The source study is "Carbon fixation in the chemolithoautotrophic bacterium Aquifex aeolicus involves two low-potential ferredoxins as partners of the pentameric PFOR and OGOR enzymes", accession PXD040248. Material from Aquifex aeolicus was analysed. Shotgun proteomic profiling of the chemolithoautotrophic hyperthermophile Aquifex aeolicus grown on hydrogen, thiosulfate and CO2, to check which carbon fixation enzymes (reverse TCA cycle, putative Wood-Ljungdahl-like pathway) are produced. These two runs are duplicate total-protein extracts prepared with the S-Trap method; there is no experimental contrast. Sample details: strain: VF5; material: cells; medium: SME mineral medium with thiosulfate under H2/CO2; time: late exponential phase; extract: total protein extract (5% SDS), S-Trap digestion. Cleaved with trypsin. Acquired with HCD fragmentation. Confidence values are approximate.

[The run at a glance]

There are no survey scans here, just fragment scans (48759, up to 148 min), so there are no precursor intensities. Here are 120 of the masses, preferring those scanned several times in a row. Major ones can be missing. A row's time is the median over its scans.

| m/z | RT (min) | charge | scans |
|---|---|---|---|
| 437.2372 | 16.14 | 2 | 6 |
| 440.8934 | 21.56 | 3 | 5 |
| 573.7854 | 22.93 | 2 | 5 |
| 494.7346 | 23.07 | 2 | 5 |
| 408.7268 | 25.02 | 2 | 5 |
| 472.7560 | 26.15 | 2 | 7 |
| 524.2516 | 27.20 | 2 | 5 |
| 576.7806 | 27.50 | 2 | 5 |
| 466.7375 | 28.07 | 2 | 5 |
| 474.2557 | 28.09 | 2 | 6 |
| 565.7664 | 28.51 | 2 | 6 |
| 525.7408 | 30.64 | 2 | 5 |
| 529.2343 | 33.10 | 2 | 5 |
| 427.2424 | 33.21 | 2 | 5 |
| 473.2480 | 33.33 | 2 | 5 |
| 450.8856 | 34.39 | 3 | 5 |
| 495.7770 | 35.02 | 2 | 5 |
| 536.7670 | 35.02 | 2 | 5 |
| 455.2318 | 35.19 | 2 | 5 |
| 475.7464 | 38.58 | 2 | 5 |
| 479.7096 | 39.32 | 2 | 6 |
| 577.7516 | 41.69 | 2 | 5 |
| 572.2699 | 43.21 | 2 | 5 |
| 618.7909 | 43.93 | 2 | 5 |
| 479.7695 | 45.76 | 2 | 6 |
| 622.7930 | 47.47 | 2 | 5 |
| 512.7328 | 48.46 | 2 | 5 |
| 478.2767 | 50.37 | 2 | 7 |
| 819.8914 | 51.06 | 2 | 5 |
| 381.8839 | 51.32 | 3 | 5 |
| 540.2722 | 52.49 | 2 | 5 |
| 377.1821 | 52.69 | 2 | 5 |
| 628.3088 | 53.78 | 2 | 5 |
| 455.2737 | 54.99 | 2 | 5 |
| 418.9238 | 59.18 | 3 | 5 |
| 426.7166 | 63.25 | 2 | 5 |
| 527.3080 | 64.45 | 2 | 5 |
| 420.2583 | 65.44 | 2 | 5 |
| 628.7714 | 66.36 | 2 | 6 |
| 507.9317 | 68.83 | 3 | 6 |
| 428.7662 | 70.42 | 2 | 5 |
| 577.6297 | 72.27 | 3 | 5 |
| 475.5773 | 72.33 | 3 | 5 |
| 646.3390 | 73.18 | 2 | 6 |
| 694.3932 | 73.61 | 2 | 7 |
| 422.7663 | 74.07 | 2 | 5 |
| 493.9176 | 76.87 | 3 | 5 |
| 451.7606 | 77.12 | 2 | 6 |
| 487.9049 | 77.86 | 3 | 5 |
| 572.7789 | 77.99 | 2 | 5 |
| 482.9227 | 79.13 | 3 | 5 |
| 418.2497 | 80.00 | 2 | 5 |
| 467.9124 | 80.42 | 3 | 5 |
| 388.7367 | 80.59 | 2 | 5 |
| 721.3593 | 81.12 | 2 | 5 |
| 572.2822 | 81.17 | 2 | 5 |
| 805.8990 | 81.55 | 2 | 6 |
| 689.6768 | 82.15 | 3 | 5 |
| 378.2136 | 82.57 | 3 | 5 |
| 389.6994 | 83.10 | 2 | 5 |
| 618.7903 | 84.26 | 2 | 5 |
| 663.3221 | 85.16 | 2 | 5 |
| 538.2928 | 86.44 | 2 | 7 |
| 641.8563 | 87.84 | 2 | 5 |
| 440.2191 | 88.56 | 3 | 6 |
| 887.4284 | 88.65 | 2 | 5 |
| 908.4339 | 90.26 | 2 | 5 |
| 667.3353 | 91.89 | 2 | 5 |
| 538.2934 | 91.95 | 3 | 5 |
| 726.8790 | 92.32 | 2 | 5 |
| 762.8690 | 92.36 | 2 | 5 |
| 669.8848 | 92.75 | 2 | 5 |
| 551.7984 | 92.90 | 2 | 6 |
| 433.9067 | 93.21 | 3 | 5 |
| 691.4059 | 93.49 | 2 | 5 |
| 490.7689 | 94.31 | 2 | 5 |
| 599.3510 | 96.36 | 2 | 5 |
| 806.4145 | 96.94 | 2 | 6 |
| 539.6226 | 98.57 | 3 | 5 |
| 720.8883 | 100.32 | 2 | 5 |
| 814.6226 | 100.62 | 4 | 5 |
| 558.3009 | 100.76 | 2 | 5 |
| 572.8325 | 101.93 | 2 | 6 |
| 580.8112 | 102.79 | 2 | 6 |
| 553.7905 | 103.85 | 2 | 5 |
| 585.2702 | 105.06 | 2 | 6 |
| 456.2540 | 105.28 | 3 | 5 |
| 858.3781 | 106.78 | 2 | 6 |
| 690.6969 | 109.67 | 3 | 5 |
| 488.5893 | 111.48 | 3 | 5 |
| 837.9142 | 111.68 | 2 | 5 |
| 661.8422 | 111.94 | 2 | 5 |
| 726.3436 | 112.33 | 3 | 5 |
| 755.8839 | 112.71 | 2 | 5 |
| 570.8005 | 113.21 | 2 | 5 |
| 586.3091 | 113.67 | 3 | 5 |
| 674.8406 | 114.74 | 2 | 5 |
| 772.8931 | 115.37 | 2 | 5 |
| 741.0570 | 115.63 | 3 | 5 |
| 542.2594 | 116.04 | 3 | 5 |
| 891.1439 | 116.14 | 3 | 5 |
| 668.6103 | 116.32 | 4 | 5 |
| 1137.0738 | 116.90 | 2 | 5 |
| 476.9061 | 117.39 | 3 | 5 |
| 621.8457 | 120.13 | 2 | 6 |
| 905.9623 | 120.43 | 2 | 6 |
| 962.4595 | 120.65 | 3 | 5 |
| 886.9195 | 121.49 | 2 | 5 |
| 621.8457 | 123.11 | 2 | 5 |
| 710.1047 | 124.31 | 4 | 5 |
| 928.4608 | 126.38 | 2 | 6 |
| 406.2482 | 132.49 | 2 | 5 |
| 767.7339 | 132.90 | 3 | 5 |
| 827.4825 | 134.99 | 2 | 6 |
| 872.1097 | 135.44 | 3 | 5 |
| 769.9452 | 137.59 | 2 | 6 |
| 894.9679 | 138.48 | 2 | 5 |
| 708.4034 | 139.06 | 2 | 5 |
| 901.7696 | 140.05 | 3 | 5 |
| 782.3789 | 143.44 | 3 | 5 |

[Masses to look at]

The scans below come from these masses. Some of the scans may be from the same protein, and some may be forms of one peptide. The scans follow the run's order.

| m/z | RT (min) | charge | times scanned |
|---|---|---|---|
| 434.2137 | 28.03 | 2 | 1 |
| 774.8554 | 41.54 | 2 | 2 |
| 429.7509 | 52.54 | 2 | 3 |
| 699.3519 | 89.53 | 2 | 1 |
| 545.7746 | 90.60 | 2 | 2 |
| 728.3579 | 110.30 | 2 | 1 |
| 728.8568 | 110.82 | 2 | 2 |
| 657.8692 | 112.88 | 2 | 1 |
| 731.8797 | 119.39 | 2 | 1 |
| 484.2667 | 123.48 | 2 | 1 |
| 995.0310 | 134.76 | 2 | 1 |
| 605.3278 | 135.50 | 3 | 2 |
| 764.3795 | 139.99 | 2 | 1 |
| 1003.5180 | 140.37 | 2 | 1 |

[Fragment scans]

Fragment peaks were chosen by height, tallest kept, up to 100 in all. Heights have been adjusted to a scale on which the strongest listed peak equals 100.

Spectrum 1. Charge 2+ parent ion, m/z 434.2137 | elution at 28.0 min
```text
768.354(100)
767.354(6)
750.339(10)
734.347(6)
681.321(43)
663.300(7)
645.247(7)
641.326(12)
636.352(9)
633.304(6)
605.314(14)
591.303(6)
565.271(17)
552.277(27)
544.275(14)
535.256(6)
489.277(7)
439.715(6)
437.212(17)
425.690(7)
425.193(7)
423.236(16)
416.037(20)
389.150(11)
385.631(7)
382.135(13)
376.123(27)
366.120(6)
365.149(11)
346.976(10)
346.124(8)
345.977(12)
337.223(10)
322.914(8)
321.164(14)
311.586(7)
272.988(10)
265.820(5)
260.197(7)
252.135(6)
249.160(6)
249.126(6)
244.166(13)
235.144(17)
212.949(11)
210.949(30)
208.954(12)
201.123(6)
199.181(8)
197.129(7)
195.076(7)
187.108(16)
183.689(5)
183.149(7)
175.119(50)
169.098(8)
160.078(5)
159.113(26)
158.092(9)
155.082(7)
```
Match: VSEEFTR (almost certain, 99%)
Marked peaks:
* 158.092 = y1-NH3
* 159.113 = a2
* 169.098 = b2-H2O
* 175.119 = y1
* 187.108 = b2
* 346.124 = int(SEE)
* 423.236 = y3
* 535.256 = y4-NH3
* 552.277 = y4
* 681.321 = y5
* 750.339 = y6-H2O
* 768.354 = y6

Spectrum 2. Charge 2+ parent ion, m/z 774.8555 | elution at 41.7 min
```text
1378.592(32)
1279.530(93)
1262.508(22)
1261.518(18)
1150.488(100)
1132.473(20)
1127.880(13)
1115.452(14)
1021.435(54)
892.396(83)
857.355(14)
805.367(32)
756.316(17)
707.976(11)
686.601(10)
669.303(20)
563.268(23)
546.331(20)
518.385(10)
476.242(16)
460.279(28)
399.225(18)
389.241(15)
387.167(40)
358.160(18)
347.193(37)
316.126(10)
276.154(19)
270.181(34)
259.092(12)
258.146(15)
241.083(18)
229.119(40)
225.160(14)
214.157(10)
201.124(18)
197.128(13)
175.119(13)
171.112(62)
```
Match: GIVEEESNQSEAEK (almost certain, 99%)
Marked peaks:
* 171.112 = b2
* 201.124 = int(VE-CO)
* 229.119 = int(VE)
* 241.083 = int(EE-H2O)
* 258.146 = y2-H2O
* 259.092 = int(EE)
* 270.181 = b3
* 276.154 = y2
* 347.193 = y3
* 358.160 = int(VEE)
* 399.225 = b4
* 476.242 = y4
* 563.268 = y5
* 805.367 = y7
* 892.396 = y8
* 1021.435 = y9
* 1132.473 = y10-H2O
* 1150.488 = y10
* 1261.518 = y11-H2O
* 1262.508 = y11-NH3
* 1279.530 = y11
* 1378.592 = y12

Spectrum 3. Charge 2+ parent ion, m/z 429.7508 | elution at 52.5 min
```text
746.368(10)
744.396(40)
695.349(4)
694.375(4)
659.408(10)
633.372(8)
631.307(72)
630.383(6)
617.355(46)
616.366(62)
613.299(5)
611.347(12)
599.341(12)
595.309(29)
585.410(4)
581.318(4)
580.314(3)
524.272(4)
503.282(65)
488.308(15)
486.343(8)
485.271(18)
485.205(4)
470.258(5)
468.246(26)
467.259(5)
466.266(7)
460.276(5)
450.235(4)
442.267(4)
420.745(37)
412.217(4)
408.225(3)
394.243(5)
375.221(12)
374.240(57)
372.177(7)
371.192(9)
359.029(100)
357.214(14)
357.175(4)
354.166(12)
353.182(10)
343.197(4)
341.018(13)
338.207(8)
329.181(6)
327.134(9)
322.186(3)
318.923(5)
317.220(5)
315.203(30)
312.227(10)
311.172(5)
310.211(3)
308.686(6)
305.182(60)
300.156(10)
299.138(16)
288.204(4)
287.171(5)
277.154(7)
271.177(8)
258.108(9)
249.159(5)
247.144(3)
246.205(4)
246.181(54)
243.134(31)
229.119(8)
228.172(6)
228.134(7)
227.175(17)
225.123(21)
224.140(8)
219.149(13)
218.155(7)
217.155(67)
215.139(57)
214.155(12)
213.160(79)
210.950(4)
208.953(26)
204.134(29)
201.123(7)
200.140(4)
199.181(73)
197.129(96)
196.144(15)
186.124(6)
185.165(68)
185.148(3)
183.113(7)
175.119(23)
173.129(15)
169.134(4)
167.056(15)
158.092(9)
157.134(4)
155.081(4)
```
Match: ELLEGAVK (almost certain, 99%)
Marked peaks:
* 215.139 = a2
* 225.123 = b2-H2O
* 228.134 = int(GAV)
* 228.172 = y2-H2O
* 243.134 = b2
* 246.181 = y2
* 258.108 = int(EGA)
* 300.156 = int(LEG)
* 308.686 = y6++
* 317.220 = y3
* 338.207 = b3-H2O
* 357.175 = int(EGAV)
* 357.214 = y4-NH3
* 371.192 = int(LEGA)
* 374.240 = y4
* 420.745 = parent-H2O++
* 485.271 = y5-H2O
* 503.282 = y5
* 524.272 = b5-H2O
* 595.309 = b6-H2O
* 599.341 = y6-NH3
* 616.366 = y6
* 694.375 = b7-H2O

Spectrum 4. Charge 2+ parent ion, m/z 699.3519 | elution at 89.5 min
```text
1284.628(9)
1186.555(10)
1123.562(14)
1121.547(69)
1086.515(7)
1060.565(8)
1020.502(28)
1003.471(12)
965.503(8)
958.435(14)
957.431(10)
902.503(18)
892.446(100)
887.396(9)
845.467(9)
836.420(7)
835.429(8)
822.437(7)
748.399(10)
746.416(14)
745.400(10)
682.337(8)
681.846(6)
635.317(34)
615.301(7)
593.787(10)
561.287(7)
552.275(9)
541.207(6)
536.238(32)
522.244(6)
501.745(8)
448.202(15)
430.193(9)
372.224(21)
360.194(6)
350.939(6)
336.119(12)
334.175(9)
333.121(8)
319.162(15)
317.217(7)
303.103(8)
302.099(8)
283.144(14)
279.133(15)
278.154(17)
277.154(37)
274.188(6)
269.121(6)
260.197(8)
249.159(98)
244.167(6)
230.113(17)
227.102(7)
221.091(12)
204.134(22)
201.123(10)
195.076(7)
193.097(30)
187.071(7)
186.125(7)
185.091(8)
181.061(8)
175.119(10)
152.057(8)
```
Match: LYTQGSLVEEMK (almost certain, 99%)
Marked peaks:
* 201.123 = int(SL)
* 230.113 = int(TQ)
* 249.159 = a2
* 277.154 = b2
* 278.154 = y2
* 360.194 = b3-H2O
* 501.745 = y9-H2O++
* 536.238 = y4
* 552.275 = y10-H2O++
* 561.287 = y10++
* 635.317 = y5
* 745.400 = b7-H2O
* 748.399 = y6
* 835.429 = y7
* 892.446 = y8
* 1003.471 = y9-NH3
* 1020.502 = y9
* 1121.547 = y10
* 1284.628 = y11

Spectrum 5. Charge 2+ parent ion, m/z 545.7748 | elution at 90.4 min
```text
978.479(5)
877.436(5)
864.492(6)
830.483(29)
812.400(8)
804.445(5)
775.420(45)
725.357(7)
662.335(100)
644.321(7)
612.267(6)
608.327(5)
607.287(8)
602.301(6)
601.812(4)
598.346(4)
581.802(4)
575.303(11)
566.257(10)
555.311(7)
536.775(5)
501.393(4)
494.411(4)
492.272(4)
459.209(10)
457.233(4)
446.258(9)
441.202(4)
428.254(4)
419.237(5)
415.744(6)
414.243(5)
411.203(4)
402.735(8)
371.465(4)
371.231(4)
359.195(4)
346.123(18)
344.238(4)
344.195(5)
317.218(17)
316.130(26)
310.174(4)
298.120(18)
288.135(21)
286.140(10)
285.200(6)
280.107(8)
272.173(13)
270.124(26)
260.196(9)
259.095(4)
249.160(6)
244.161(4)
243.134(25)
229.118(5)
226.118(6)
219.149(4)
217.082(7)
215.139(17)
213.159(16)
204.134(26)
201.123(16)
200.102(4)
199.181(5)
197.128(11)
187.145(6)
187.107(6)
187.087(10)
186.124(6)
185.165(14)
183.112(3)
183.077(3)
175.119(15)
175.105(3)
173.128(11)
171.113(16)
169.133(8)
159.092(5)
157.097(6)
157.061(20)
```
Match: EWISEELGK (almost certain, 99%)
Marked peaks:
* 159.092 = imm W
* 186.124 = y2-H2O
* 187.107 = y2-NH3
* 204.134 = y2
* 288.135 = a2
* 298.120 = b2-H2O
* 316.130 = b2
* 317.218 = y3
* 346.123 = int(SEE)
* 411.203 = b3-H2O
* 428.254 = y4-H2O
* 446.258 = y4
* 459.209 = int(ISEE)
* 575.303 = y5
* 644.321 = y6-H2O
* 662.335 = y6
* 775.420 = y7

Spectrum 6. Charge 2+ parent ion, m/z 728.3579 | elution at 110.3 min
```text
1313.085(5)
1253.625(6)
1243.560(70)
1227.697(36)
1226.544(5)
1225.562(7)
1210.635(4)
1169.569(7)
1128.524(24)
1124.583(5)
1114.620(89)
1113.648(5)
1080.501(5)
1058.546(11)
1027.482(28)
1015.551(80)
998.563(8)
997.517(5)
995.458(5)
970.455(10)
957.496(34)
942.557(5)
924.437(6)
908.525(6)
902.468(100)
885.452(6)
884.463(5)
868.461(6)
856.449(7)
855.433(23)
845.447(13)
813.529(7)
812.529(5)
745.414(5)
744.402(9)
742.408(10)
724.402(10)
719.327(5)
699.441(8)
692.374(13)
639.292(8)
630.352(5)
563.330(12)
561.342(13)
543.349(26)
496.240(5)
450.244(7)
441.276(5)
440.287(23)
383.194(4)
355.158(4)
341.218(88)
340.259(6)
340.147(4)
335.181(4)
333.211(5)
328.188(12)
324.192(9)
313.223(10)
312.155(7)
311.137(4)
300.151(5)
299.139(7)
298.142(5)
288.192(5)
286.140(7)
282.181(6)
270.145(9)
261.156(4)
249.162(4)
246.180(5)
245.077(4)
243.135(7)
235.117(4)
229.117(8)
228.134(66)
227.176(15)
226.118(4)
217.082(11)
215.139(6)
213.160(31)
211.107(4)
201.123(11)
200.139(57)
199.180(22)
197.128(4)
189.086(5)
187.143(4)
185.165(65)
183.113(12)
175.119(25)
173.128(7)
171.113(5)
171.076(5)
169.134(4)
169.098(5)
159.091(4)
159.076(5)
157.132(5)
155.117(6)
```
Match: LVDTGDYEIFQR (almost certain, 99%)
Marked peaks:
* 175.119 = y1
* 185.165 = a2
* 213.160 = b2
* 328.188 = b3
* 450.244 = y3
* 563.330 = y4
* 692.374 = y5
* 855.433 = y6
* 970.455 = y7
* 1027.482 = y8
* 1128.524 = y9
* 1225.562 = y10-H2O
* 1226.544 = y10-NH3
* 1243.560 = y10
Probably co-isolated: NLIVIGTNNEIVR [z=2] - b2 228.134, b3 341.218, b4 440.287, y6 744.402, y7 845.447, y8 902.468, y9 1015.551, y10 1114.620, y11 1227.697

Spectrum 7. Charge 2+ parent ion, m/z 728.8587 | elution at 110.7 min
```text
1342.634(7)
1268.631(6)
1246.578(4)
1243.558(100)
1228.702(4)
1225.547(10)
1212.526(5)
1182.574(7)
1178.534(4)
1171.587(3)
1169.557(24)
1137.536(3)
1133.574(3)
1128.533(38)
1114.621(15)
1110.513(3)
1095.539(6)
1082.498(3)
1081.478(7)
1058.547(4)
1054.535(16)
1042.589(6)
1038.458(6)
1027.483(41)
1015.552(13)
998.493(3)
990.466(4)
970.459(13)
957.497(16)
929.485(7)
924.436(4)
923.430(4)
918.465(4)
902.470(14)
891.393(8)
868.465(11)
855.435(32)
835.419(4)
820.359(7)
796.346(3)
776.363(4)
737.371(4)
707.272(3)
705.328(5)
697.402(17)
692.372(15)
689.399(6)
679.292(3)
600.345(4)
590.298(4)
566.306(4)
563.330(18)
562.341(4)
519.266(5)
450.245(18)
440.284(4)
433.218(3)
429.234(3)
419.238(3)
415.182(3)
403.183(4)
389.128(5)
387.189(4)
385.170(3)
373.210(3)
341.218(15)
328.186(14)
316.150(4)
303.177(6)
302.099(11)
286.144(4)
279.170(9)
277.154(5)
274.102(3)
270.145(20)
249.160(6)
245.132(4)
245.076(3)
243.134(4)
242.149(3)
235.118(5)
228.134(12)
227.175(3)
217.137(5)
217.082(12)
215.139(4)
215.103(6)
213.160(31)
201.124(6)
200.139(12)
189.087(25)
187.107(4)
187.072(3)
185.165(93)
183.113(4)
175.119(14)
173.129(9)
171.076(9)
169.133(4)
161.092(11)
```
Match: LVDTGDYEIFQR picked at isotope +1 (almost certain, 99%)
Marked peaks:
* 175.119 = y1
* 185.165 = a2
* 187.107 = int(VD-CO)
* 189.087 = int(DT-CO)
* 213.160 = b2
* 215.103 = int(VD)
* 215.139 = int(EI-CO)
* 217.082 = int(DT)
* 243.134 = int(EI)
* 274.102 = int(DTG)
* 303.177 = y2
* 316.150 = int(VDT)
* 328.186 = b3
* 389.128 = int(DTGD)
* 429.234 = b4
* 433.218 = y3-NH3
* 450.245 = y3
* 563.330 = y4
* 692.372 = y5
* 855.435 = y6
* 970.459 = y7
* 1027.483 = y8
* 1110.513 = y9-H2O
* 1128.533 = y9
* 1225.547 = y10-H2O
* 1243.558 = y10
* 1342.634 = y11

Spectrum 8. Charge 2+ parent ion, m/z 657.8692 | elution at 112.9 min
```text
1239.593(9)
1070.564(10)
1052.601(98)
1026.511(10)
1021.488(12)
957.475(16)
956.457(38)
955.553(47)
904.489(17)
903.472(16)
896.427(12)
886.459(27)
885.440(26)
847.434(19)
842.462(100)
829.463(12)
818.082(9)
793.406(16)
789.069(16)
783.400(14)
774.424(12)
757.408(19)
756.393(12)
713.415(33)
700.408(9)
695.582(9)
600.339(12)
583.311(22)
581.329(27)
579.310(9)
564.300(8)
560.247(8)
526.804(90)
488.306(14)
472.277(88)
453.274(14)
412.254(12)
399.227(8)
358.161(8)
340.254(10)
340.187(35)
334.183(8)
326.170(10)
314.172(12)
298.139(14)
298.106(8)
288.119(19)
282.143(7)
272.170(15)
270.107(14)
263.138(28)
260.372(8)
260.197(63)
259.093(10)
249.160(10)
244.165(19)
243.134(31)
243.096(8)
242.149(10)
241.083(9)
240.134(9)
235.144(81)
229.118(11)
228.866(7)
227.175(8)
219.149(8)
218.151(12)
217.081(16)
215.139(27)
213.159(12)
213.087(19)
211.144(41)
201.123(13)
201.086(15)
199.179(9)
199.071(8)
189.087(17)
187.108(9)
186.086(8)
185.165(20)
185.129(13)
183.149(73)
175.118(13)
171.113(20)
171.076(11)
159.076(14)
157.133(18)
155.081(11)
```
Match: VYPLELQPDLK (almost certain, 99%)
Marked peaks:
* 235.144 = a2
* 260.197 = y2
* 263.138 = b2
* 326.170 = int(PDL)
* 340.187 = int(PLE)
* 453.274 = int(PLEL)
* 472.277 = y4
* 526.804 = y9++
* 581.329 = int(PLELQ)
* 583.311 = y5-NH3
* 600.339 = y5
* 713.415 = y6
* 842.462 = y7
* 955.553 = y8
* 1052.601 = y9

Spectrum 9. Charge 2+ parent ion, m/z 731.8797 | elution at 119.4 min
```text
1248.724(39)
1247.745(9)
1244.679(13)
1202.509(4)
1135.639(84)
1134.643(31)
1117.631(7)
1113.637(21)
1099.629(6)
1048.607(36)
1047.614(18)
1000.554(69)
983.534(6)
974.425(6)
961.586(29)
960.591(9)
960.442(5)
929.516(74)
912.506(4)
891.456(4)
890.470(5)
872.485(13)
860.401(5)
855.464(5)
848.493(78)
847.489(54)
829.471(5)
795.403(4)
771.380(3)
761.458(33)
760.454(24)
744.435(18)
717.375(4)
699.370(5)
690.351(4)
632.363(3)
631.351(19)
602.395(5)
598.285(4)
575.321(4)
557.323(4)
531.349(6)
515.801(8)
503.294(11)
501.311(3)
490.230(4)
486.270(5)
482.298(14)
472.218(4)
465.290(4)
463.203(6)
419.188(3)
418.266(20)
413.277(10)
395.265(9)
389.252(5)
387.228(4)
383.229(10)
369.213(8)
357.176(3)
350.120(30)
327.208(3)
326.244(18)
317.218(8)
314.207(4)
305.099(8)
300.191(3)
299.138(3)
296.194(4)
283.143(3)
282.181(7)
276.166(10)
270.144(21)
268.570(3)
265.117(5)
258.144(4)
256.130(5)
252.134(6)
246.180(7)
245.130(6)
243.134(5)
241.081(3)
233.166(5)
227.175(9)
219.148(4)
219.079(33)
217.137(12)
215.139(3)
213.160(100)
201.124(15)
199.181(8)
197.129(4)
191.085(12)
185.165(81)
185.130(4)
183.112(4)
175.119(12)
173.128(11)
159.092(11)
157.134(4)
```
Match: SMMLAGQLQNLTR (almost certain, 99%)
Marked peaks:
* 175.119 = y1
* 191.085 = a2
* 219.079 = b2
* 276.166 = y2
* 350.120 = b3
* 389.252 = y3
* 463.203 = b4
* 486.270 = y4-NH3
* 503.294 = y4
* 557.323 = y10++
* 631.351 = y5
* 744.435 = y6
* 855.464 = y7-NH3
* 929.516 = y8
* 983.534 = y9-NH3
* 1000.554 = y9
* 1113.637 = y10
* 1244.679 = y11
Probably co-isolated: VLLSSISGTAITAVK [z=2] - b2 213.160, y2 246.180, y3 317.218, b3 326.244, b4 413.277, y4 418.266, y5 531.349, y8 760.454, y9 847.489, y12 1134.643

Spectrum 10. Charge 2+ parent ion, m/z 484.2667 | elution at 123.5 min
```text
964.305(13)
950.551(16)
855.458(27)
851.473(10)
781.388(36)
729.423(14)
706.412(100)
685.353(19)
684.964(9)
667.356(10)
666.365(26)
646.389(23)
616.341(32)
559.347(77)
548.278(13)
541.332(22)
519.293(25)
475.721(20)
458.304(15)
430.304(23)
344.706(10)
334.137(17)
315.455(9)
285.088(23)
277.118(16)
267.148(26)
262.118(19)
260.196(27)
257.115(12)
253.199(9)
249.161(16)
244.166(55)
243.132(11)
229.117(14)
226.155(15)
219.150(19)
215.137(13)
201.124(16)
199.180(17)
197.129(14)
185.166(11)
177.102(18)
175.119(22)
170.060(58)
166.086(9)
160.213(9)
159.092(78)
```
Match: GGFFEGILK (almost certain, 99%)
Marked peaks:
* 260.196 = y2
* 262.118 = b3
* 334.137 = int(FEG)
* 344.706 = y6-H2O++
* 430.304 = y4
* 541.332 = y5-H2O
* 559.347 = y5
* 706.412 = y6

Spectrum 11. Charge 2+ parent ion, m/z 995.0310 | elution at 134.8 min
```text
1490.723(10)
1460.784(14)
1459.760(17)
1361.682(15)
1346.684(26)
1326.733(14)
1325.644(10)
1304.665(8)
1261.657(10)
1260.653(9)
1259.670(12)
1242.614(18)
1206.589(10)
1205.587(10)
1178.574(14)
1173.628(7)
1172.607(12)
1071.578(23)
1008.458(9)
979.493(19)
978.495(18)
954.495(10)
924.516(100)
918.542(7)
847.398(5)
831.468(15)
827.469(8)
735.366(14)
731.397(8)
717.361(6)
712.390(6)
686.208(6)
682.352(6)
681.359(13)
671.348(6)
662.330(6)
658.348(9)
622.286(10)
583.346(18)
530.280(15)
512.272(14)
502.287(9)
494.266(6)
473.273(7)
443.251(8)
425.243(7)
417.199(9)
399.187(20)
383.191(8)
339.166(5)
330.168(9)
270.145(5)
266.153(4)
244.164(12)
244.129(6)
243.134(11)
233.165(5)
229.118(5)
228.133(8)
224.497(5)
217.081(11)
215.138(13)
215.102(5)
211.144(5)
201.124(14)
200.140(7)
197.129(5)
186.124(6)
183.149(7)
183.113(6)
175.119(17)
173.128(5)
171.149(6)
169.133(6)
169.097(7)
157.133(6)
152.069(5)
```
Match: SLSEILSSTFPPASVTGAPK (almost certain, 99%)
Marked peaks:
* 173.128 = a2
* 183.113 = b2-H2O
* 201.124 = b2
* 244.164 = y2
* 266.153 = int(PPA)
* 270.145 = b3-H2O
* 330.168 = int(LSE)
* 399.187 = b4-H2O
* 417.199 = b4
* 443.251 = int(LSEI)
* 473.273 = y5
* 502.287 = a5
* 512.272 = b5-H2O
* 530.280 = b5
* 712.390 = b7-H2O
* 827.469 = y9
* 924.516 = y10
* 1071.578 = y11
* 1242.614 = y13-NH3
* 1259.670 = b12
* 1346.684 = y14
* 1459.760 = y15

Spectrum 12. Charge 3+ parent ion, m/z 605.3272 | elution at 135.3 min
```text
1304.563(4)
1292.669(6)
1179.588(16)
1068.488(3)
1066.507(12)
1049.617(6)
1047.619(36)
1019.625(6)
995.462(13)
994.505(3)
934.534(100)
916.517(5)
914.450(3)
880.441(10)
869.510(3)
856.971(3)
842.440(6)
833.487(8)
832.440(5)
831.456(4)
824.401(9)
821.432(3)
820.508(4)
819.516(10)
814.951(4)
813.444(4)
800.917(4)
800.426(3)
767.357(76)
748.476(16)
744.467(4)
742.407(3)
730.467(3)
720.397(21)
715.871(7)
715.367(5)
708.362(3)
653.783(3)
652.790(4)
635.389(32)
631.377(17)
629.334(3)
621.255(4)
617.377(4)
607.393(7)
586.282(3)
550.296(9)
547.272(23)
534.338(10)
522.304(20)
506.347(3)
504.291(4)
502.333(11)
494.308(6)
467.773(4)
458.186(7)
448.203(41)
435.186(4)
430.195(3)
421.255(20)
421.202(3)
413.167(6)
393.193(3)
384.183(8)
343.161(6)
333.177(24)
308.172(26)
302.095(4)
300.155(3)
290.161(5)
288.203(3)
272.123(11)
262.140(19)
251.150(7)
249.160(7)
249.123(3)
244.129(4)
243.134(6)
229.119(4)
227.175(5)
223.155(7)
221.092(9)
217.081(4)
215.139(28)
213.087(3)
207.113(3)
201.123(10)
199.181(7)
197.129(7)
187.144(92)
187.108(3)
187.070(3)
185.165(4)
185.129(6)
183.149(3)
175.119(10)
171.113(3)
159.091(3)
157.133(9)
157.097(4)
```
Match: TLGLHILADLYGVDADK (almost certain, 99%)
Marked peaks:
* 157.097 = int(GV)
* 157.133 = int(LA-CO)
* 171.113 = int(LG)
* 185.129 = int(LA)
* 187.070 = int(AD)
* 187.144 = a2
* 197.129 = b2-H2O
* 199.181 = int(IL-CO)
* 201.123 = int(DL-CO)
* 215.139 = b2
* 221.092 = int(YG)
* 223.155 = int(LH-CO)
* 227.175 = int(IL)
* 229.119 = int(DL)
* 244.129 = y2-H2O
* 251.150 = int(LH)
* 262.140 = y2
* 272.123 = int(GVD)
* 300.155 = int(LAD)
* 308.172 = int(GLH)
* 333.177 = y3
* 343.161 = int(GVDA)
* 384.183 = y7++
* 421.255 = int(LGLH)
* 430.195 = y4-H2O
* 435.186 = int(YGVD)
* 448.203 = y4
* 467.773 = b9++
* 494.308 = a5
* 504.291 = b5-H2O
* 522.304 = b5
* 547.272 = y5
* 586.282 = y6-H2O
* 607.393 = a6
* 617.377 = b6-H2O
* 635.389 = b6
* 715.367 = y13++
* 715.871 = y13++ isotope
* 730.467 = b7-H2O
* 748.476 = b7
* 767.357 = y7
* 800.426 = y15++
* 819.516 = b8
* 856.971 = y16++
* 880.441 = y8
* 916.517 = b9-H2O
* 934.534 = b9
* 995.462 = y9
* 1019.625 = a10
* 1047.619 = b10
* 1066.507 = y10
* 1179.588 = y11
* 1292.669 = y12

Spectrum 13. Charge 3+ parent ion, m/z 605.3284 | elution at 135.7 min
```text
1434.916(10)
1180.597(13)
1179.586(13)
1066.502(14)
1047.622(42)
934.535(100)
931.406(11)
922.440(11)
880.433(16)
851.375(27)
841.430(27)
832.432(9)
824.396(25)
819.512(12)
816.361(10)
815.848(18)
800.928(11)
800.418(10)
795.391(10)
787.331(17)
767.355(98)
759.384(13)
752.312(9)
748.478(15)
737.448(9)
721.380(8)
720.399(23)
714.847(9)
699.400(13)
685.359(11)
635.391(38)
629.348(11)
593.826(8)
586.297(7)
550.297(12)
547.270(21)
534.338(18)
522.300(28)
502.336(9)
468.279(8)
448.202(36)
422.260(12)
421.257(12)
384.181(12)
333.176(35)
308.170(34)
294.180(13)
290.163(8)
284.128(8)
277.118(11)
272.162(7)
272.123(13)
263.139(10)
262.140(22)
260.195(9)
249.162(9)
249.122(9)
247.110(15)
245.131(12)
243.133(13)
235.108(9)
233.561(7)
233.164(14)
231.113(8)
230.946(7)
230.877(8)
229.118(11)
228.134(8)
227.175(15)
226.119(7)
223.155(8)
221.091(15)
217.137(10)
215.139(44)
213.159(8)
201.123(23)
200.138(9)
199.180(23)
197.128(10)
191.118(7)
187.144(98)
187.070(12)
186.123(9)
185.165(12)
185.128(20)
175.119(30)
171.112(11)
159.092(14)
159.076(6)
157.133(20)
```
The same precursor as scan 12 and at about the same time. The peaks in common include scan 12's y4, y5, y7, y7++, y8, y10, y11 and y15++.
Match: TLGLHILADLYGVDADK (almost certain, 99%)
Marked peaks:
* 157.133 = int(LA-CO)
* 159.076 = int(AD-CO)
* 171.112 = int(LG)
* 185.128 = int(LA)
* 187.070 = int(AD)
* 187.144 = a2
* 197.128 = b2-H2O
* 199.180 = int(IL-CO)
* 201.123 = int(DL-CO)
* 215.139 = b2
* 221.091 = int(YG)
* 227.175 = int(IL)
* 229.118 = int(DL)
* 262.140 = y2
* 272.123 = int(GVD)
* 272.162 = b3
* 308.170 = int(GLH)
* 333.176 = y3
* 384.181 = y7++
* 421.257 = int(LGLH)
* 448.202 = y4
* 522.300 = b5
* 547.270 = y5
* 635.391 = b6
* 748.478 = b7
* 767.355 = y7
* 800.418 = y15++
* 819.512 = b8
* 880.433 = y8
* 934.535 = b9
* 1047.622 = b10
* 1066.502 = y10
* 1179.586 = y11
* 1180.597 = y11 isotope

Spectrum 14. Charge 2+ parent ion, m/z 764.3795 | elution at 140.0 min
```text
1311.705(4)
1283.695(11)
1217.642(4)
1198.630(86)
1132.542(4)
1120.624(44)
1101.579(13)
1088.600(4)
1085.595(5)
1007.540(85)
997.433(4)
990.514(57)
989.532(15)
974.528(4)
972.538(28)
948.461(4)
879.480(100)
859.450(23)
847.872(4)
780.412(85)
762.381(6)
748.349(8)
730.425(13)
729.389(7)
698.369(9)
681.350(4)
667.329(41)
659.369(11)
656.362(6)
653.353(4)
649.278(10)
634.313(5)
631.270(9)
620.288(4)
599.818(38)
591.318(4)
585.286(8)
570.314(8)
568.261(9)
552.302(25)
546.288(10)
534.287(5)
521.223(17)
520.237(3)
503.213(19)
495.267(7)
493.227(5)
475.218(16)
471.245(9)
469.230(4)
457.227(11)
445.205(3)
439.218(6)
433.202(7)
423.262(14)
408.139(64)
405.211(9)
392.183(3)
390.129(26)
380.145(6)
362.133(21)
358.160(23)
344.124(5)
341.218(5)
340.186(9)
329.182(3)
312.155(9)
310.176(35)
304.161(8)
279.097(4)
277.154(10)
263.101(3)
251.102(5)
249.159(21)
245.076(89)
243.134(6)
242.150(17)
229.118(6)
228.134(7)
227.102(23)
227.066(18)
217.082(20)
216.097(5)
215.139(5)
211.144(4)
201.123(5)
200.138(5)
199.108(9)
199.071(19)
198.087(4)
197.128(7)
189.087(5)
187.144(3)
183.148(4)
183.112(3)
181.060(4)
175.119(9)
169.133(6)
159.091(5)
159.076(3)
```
Match: EDYLQVLDELYK (almost certain, 99%)
Marked peaks:
* 200.138 = int(QV-CO)
* 201.123 = int(LD-CO)
* 215.139 = int(EL-CO)
* 217.082 = a2
* 227.066 = b2-H2O
* 228.134 = int(QV)
* 229.118 = int(LD)
* 242.150 = int(LQ)
* 243.134 = int(EL)
* 245.076 = b2
* 249.159 = int(YL-CO)
* 251.102 = int(DY-CO)
* 277.154 = int(YL)
* 279.097 = int(DY)
* 310.176 = y2
* 341.218 = int(LQV)
* 358.160 = int(LDE)
* 380.145 = a3
* 390.129 = b3-H2O
* 392.183 = int(DYL)
* 405.211 = int(YLQ)
* 408.139 = b3
* 423.262 = y3
* 457.227 = int(VLDE)
* 471.245 = int(LDEL)
* 493.227 = a4
* 495.267 = y8-H2O++
* 503.213 = b4-H2O
* 520.237 = int(DYLQ)
* 521.223 = b4
* 534.287 = y4-H2O
* 552.302 = y4
* 631.270 = b5-H2O
* 649.278 = b5
* 667.329 = y5
* 748.349 = b6
* 780.412 = y6
* 879.480 = y7
* 989.532 = y8-H2O
* 990.514 = y8-NH3
* 1007.540 = y8
* 1120.624 = y9
* 1283.695 = y10

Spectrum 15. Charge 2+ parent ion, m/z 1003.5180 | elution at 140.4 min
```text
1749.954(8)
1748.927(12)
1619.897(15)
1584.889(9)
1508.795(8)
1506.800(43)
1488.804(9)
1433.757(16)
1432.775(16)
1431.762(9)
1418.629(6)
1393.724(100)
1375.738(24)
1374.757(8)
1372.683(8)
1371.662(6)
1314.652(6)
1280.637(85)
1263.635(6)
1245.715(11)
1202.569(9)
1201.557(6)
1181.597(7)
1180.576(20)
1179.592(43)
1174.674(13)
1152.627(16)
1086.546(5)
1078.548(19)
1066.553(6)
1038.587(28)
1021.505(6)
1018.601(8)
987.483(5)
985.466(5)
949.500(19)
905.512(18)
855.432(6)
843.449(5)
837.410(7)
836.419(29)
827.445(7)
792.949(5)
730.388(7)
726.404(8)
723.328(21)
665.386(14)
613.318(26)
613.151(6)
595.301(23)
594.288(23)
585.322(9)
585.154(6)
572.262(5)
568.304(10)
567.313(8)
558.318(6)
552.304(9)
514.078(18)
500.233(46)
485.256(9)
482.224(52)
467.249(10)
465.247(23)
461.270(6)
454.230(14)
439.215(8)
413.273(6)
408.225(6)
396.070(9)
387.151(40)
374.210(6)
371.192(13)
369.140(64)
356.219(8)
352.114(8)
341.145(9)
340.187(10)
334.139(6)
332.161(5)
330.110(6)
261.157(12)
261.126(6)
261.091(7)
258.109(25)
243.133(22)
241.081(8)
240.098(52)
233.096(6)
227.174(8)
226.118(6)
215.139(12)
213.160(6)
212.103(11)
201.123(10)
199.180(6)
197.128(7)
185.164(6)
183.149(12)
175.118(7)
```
Match: EQELILTTEILEEGFNK (almost certain, 99%)
Marked peaks:
* 197.128 = int(LT-H2O)
* 199.180 = int(LI-CO)
* 215.139 = int(LT)
* 227.174 = int(LI)
* 240.098 = b2-H2O
* 241.081 = b2-NH3
* 243.133 = int(EL)
* 258.109 = b2
* 261.157 = y2
* 356.219 = int(ELI)
* 369.140 = b3-H2O
* 371.192 = int(QEL)
* 387.151 = b3
* 408.225 = y3
* 465.247 = y4
* 482.224 = b4-H2O
* 500.233 = b4
* 585.322 = a5
* 594.288 = y5
* 595.301 = b5-H2O
* 613.318 = b5
* 723.328 = y6
* 726.404 = b6
* 827.445 = b7
* 836.419 = y7
* 949.500 = y8
* 1078.548 = y9
* 1152.627 = b10-H2O
* 1179.592 = y10
* 1280.637 = y11
* 1393.724 = y12
* 1488.804 = y13-H2O
* 1506.800 = y13
* 1619.897 = y14
* 1748.927 = y15
Probably co-isolated: EGFSPLEAGVLPYAISLNK [z=2] - b3 334.139, y4 461.270, y8 905.512, b10 987.483, y12 1245.715, y13 1374.757

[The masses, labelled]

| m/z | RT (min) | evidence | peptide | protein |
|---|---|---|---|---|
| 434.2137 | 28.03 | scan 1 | VSEEFTR | rgy1 |
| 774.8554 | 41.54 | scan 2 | GIVEEESNQSEAEK | speH |
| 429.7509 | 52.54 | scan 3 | ELLEGAVK | speH |
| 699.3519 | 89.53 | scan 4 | LYTQGSLVEEMK | rgy1 |
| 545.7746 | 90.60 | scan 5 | EWISEELGK | rgy1 |
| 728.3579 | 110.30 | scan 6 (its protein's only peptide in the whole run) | LVDTGDYEIFQR | YqhA family protein (O66639) (rests on one peptide) |
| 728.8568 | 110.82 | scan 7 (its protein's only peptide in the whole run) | LVDTGDYEIFQR picked at isotope +1 | YqhA family protein (O66639) (rests on one peptide) |
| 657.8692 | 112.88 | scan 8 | VYPLELQPDLK | rgy1 |
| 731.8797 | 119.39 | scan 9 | SMMLAGQLQNLTR | rgy1 |
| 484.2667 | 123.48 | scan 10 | GGFFEGILK | pabB |
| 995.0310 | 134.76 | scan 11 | SLSEILSSTFPPASVTGAPK | pabB |
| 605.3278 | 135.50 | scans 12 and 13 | TLGLHILADLYGVDADK | speH |
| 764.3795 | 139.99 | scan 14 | EDYLQVLDELYK | rgy1 |
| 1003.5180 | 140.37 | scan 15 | EQELILTTEILEEGFNK | rgy1 |

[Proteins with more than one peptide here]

- Scans 1, 4, 5, 8, 9, 14 and 15: 7 peptides of Reverse gyrase 1 (rgy1, O67037). These scans cover residues 909-917, 947-959, 995-1022, 1041-1052, 1105-1111 and 1125-1136 of its 1146 residues.
- Scans 2, 3, 12 and 13: 3 peptides of S-adenosylmethionine decarboxylase proenzyme (speH, O66615). These scans cover residues 4-20, 29-36 and 114-127 of its 135 residues.
- Scans 10 and 11: 2 peptides of p-aminobenzoate synthetase (pabB, O67217). These scans cover residues 13-21 and 244-263 of its 348 residues.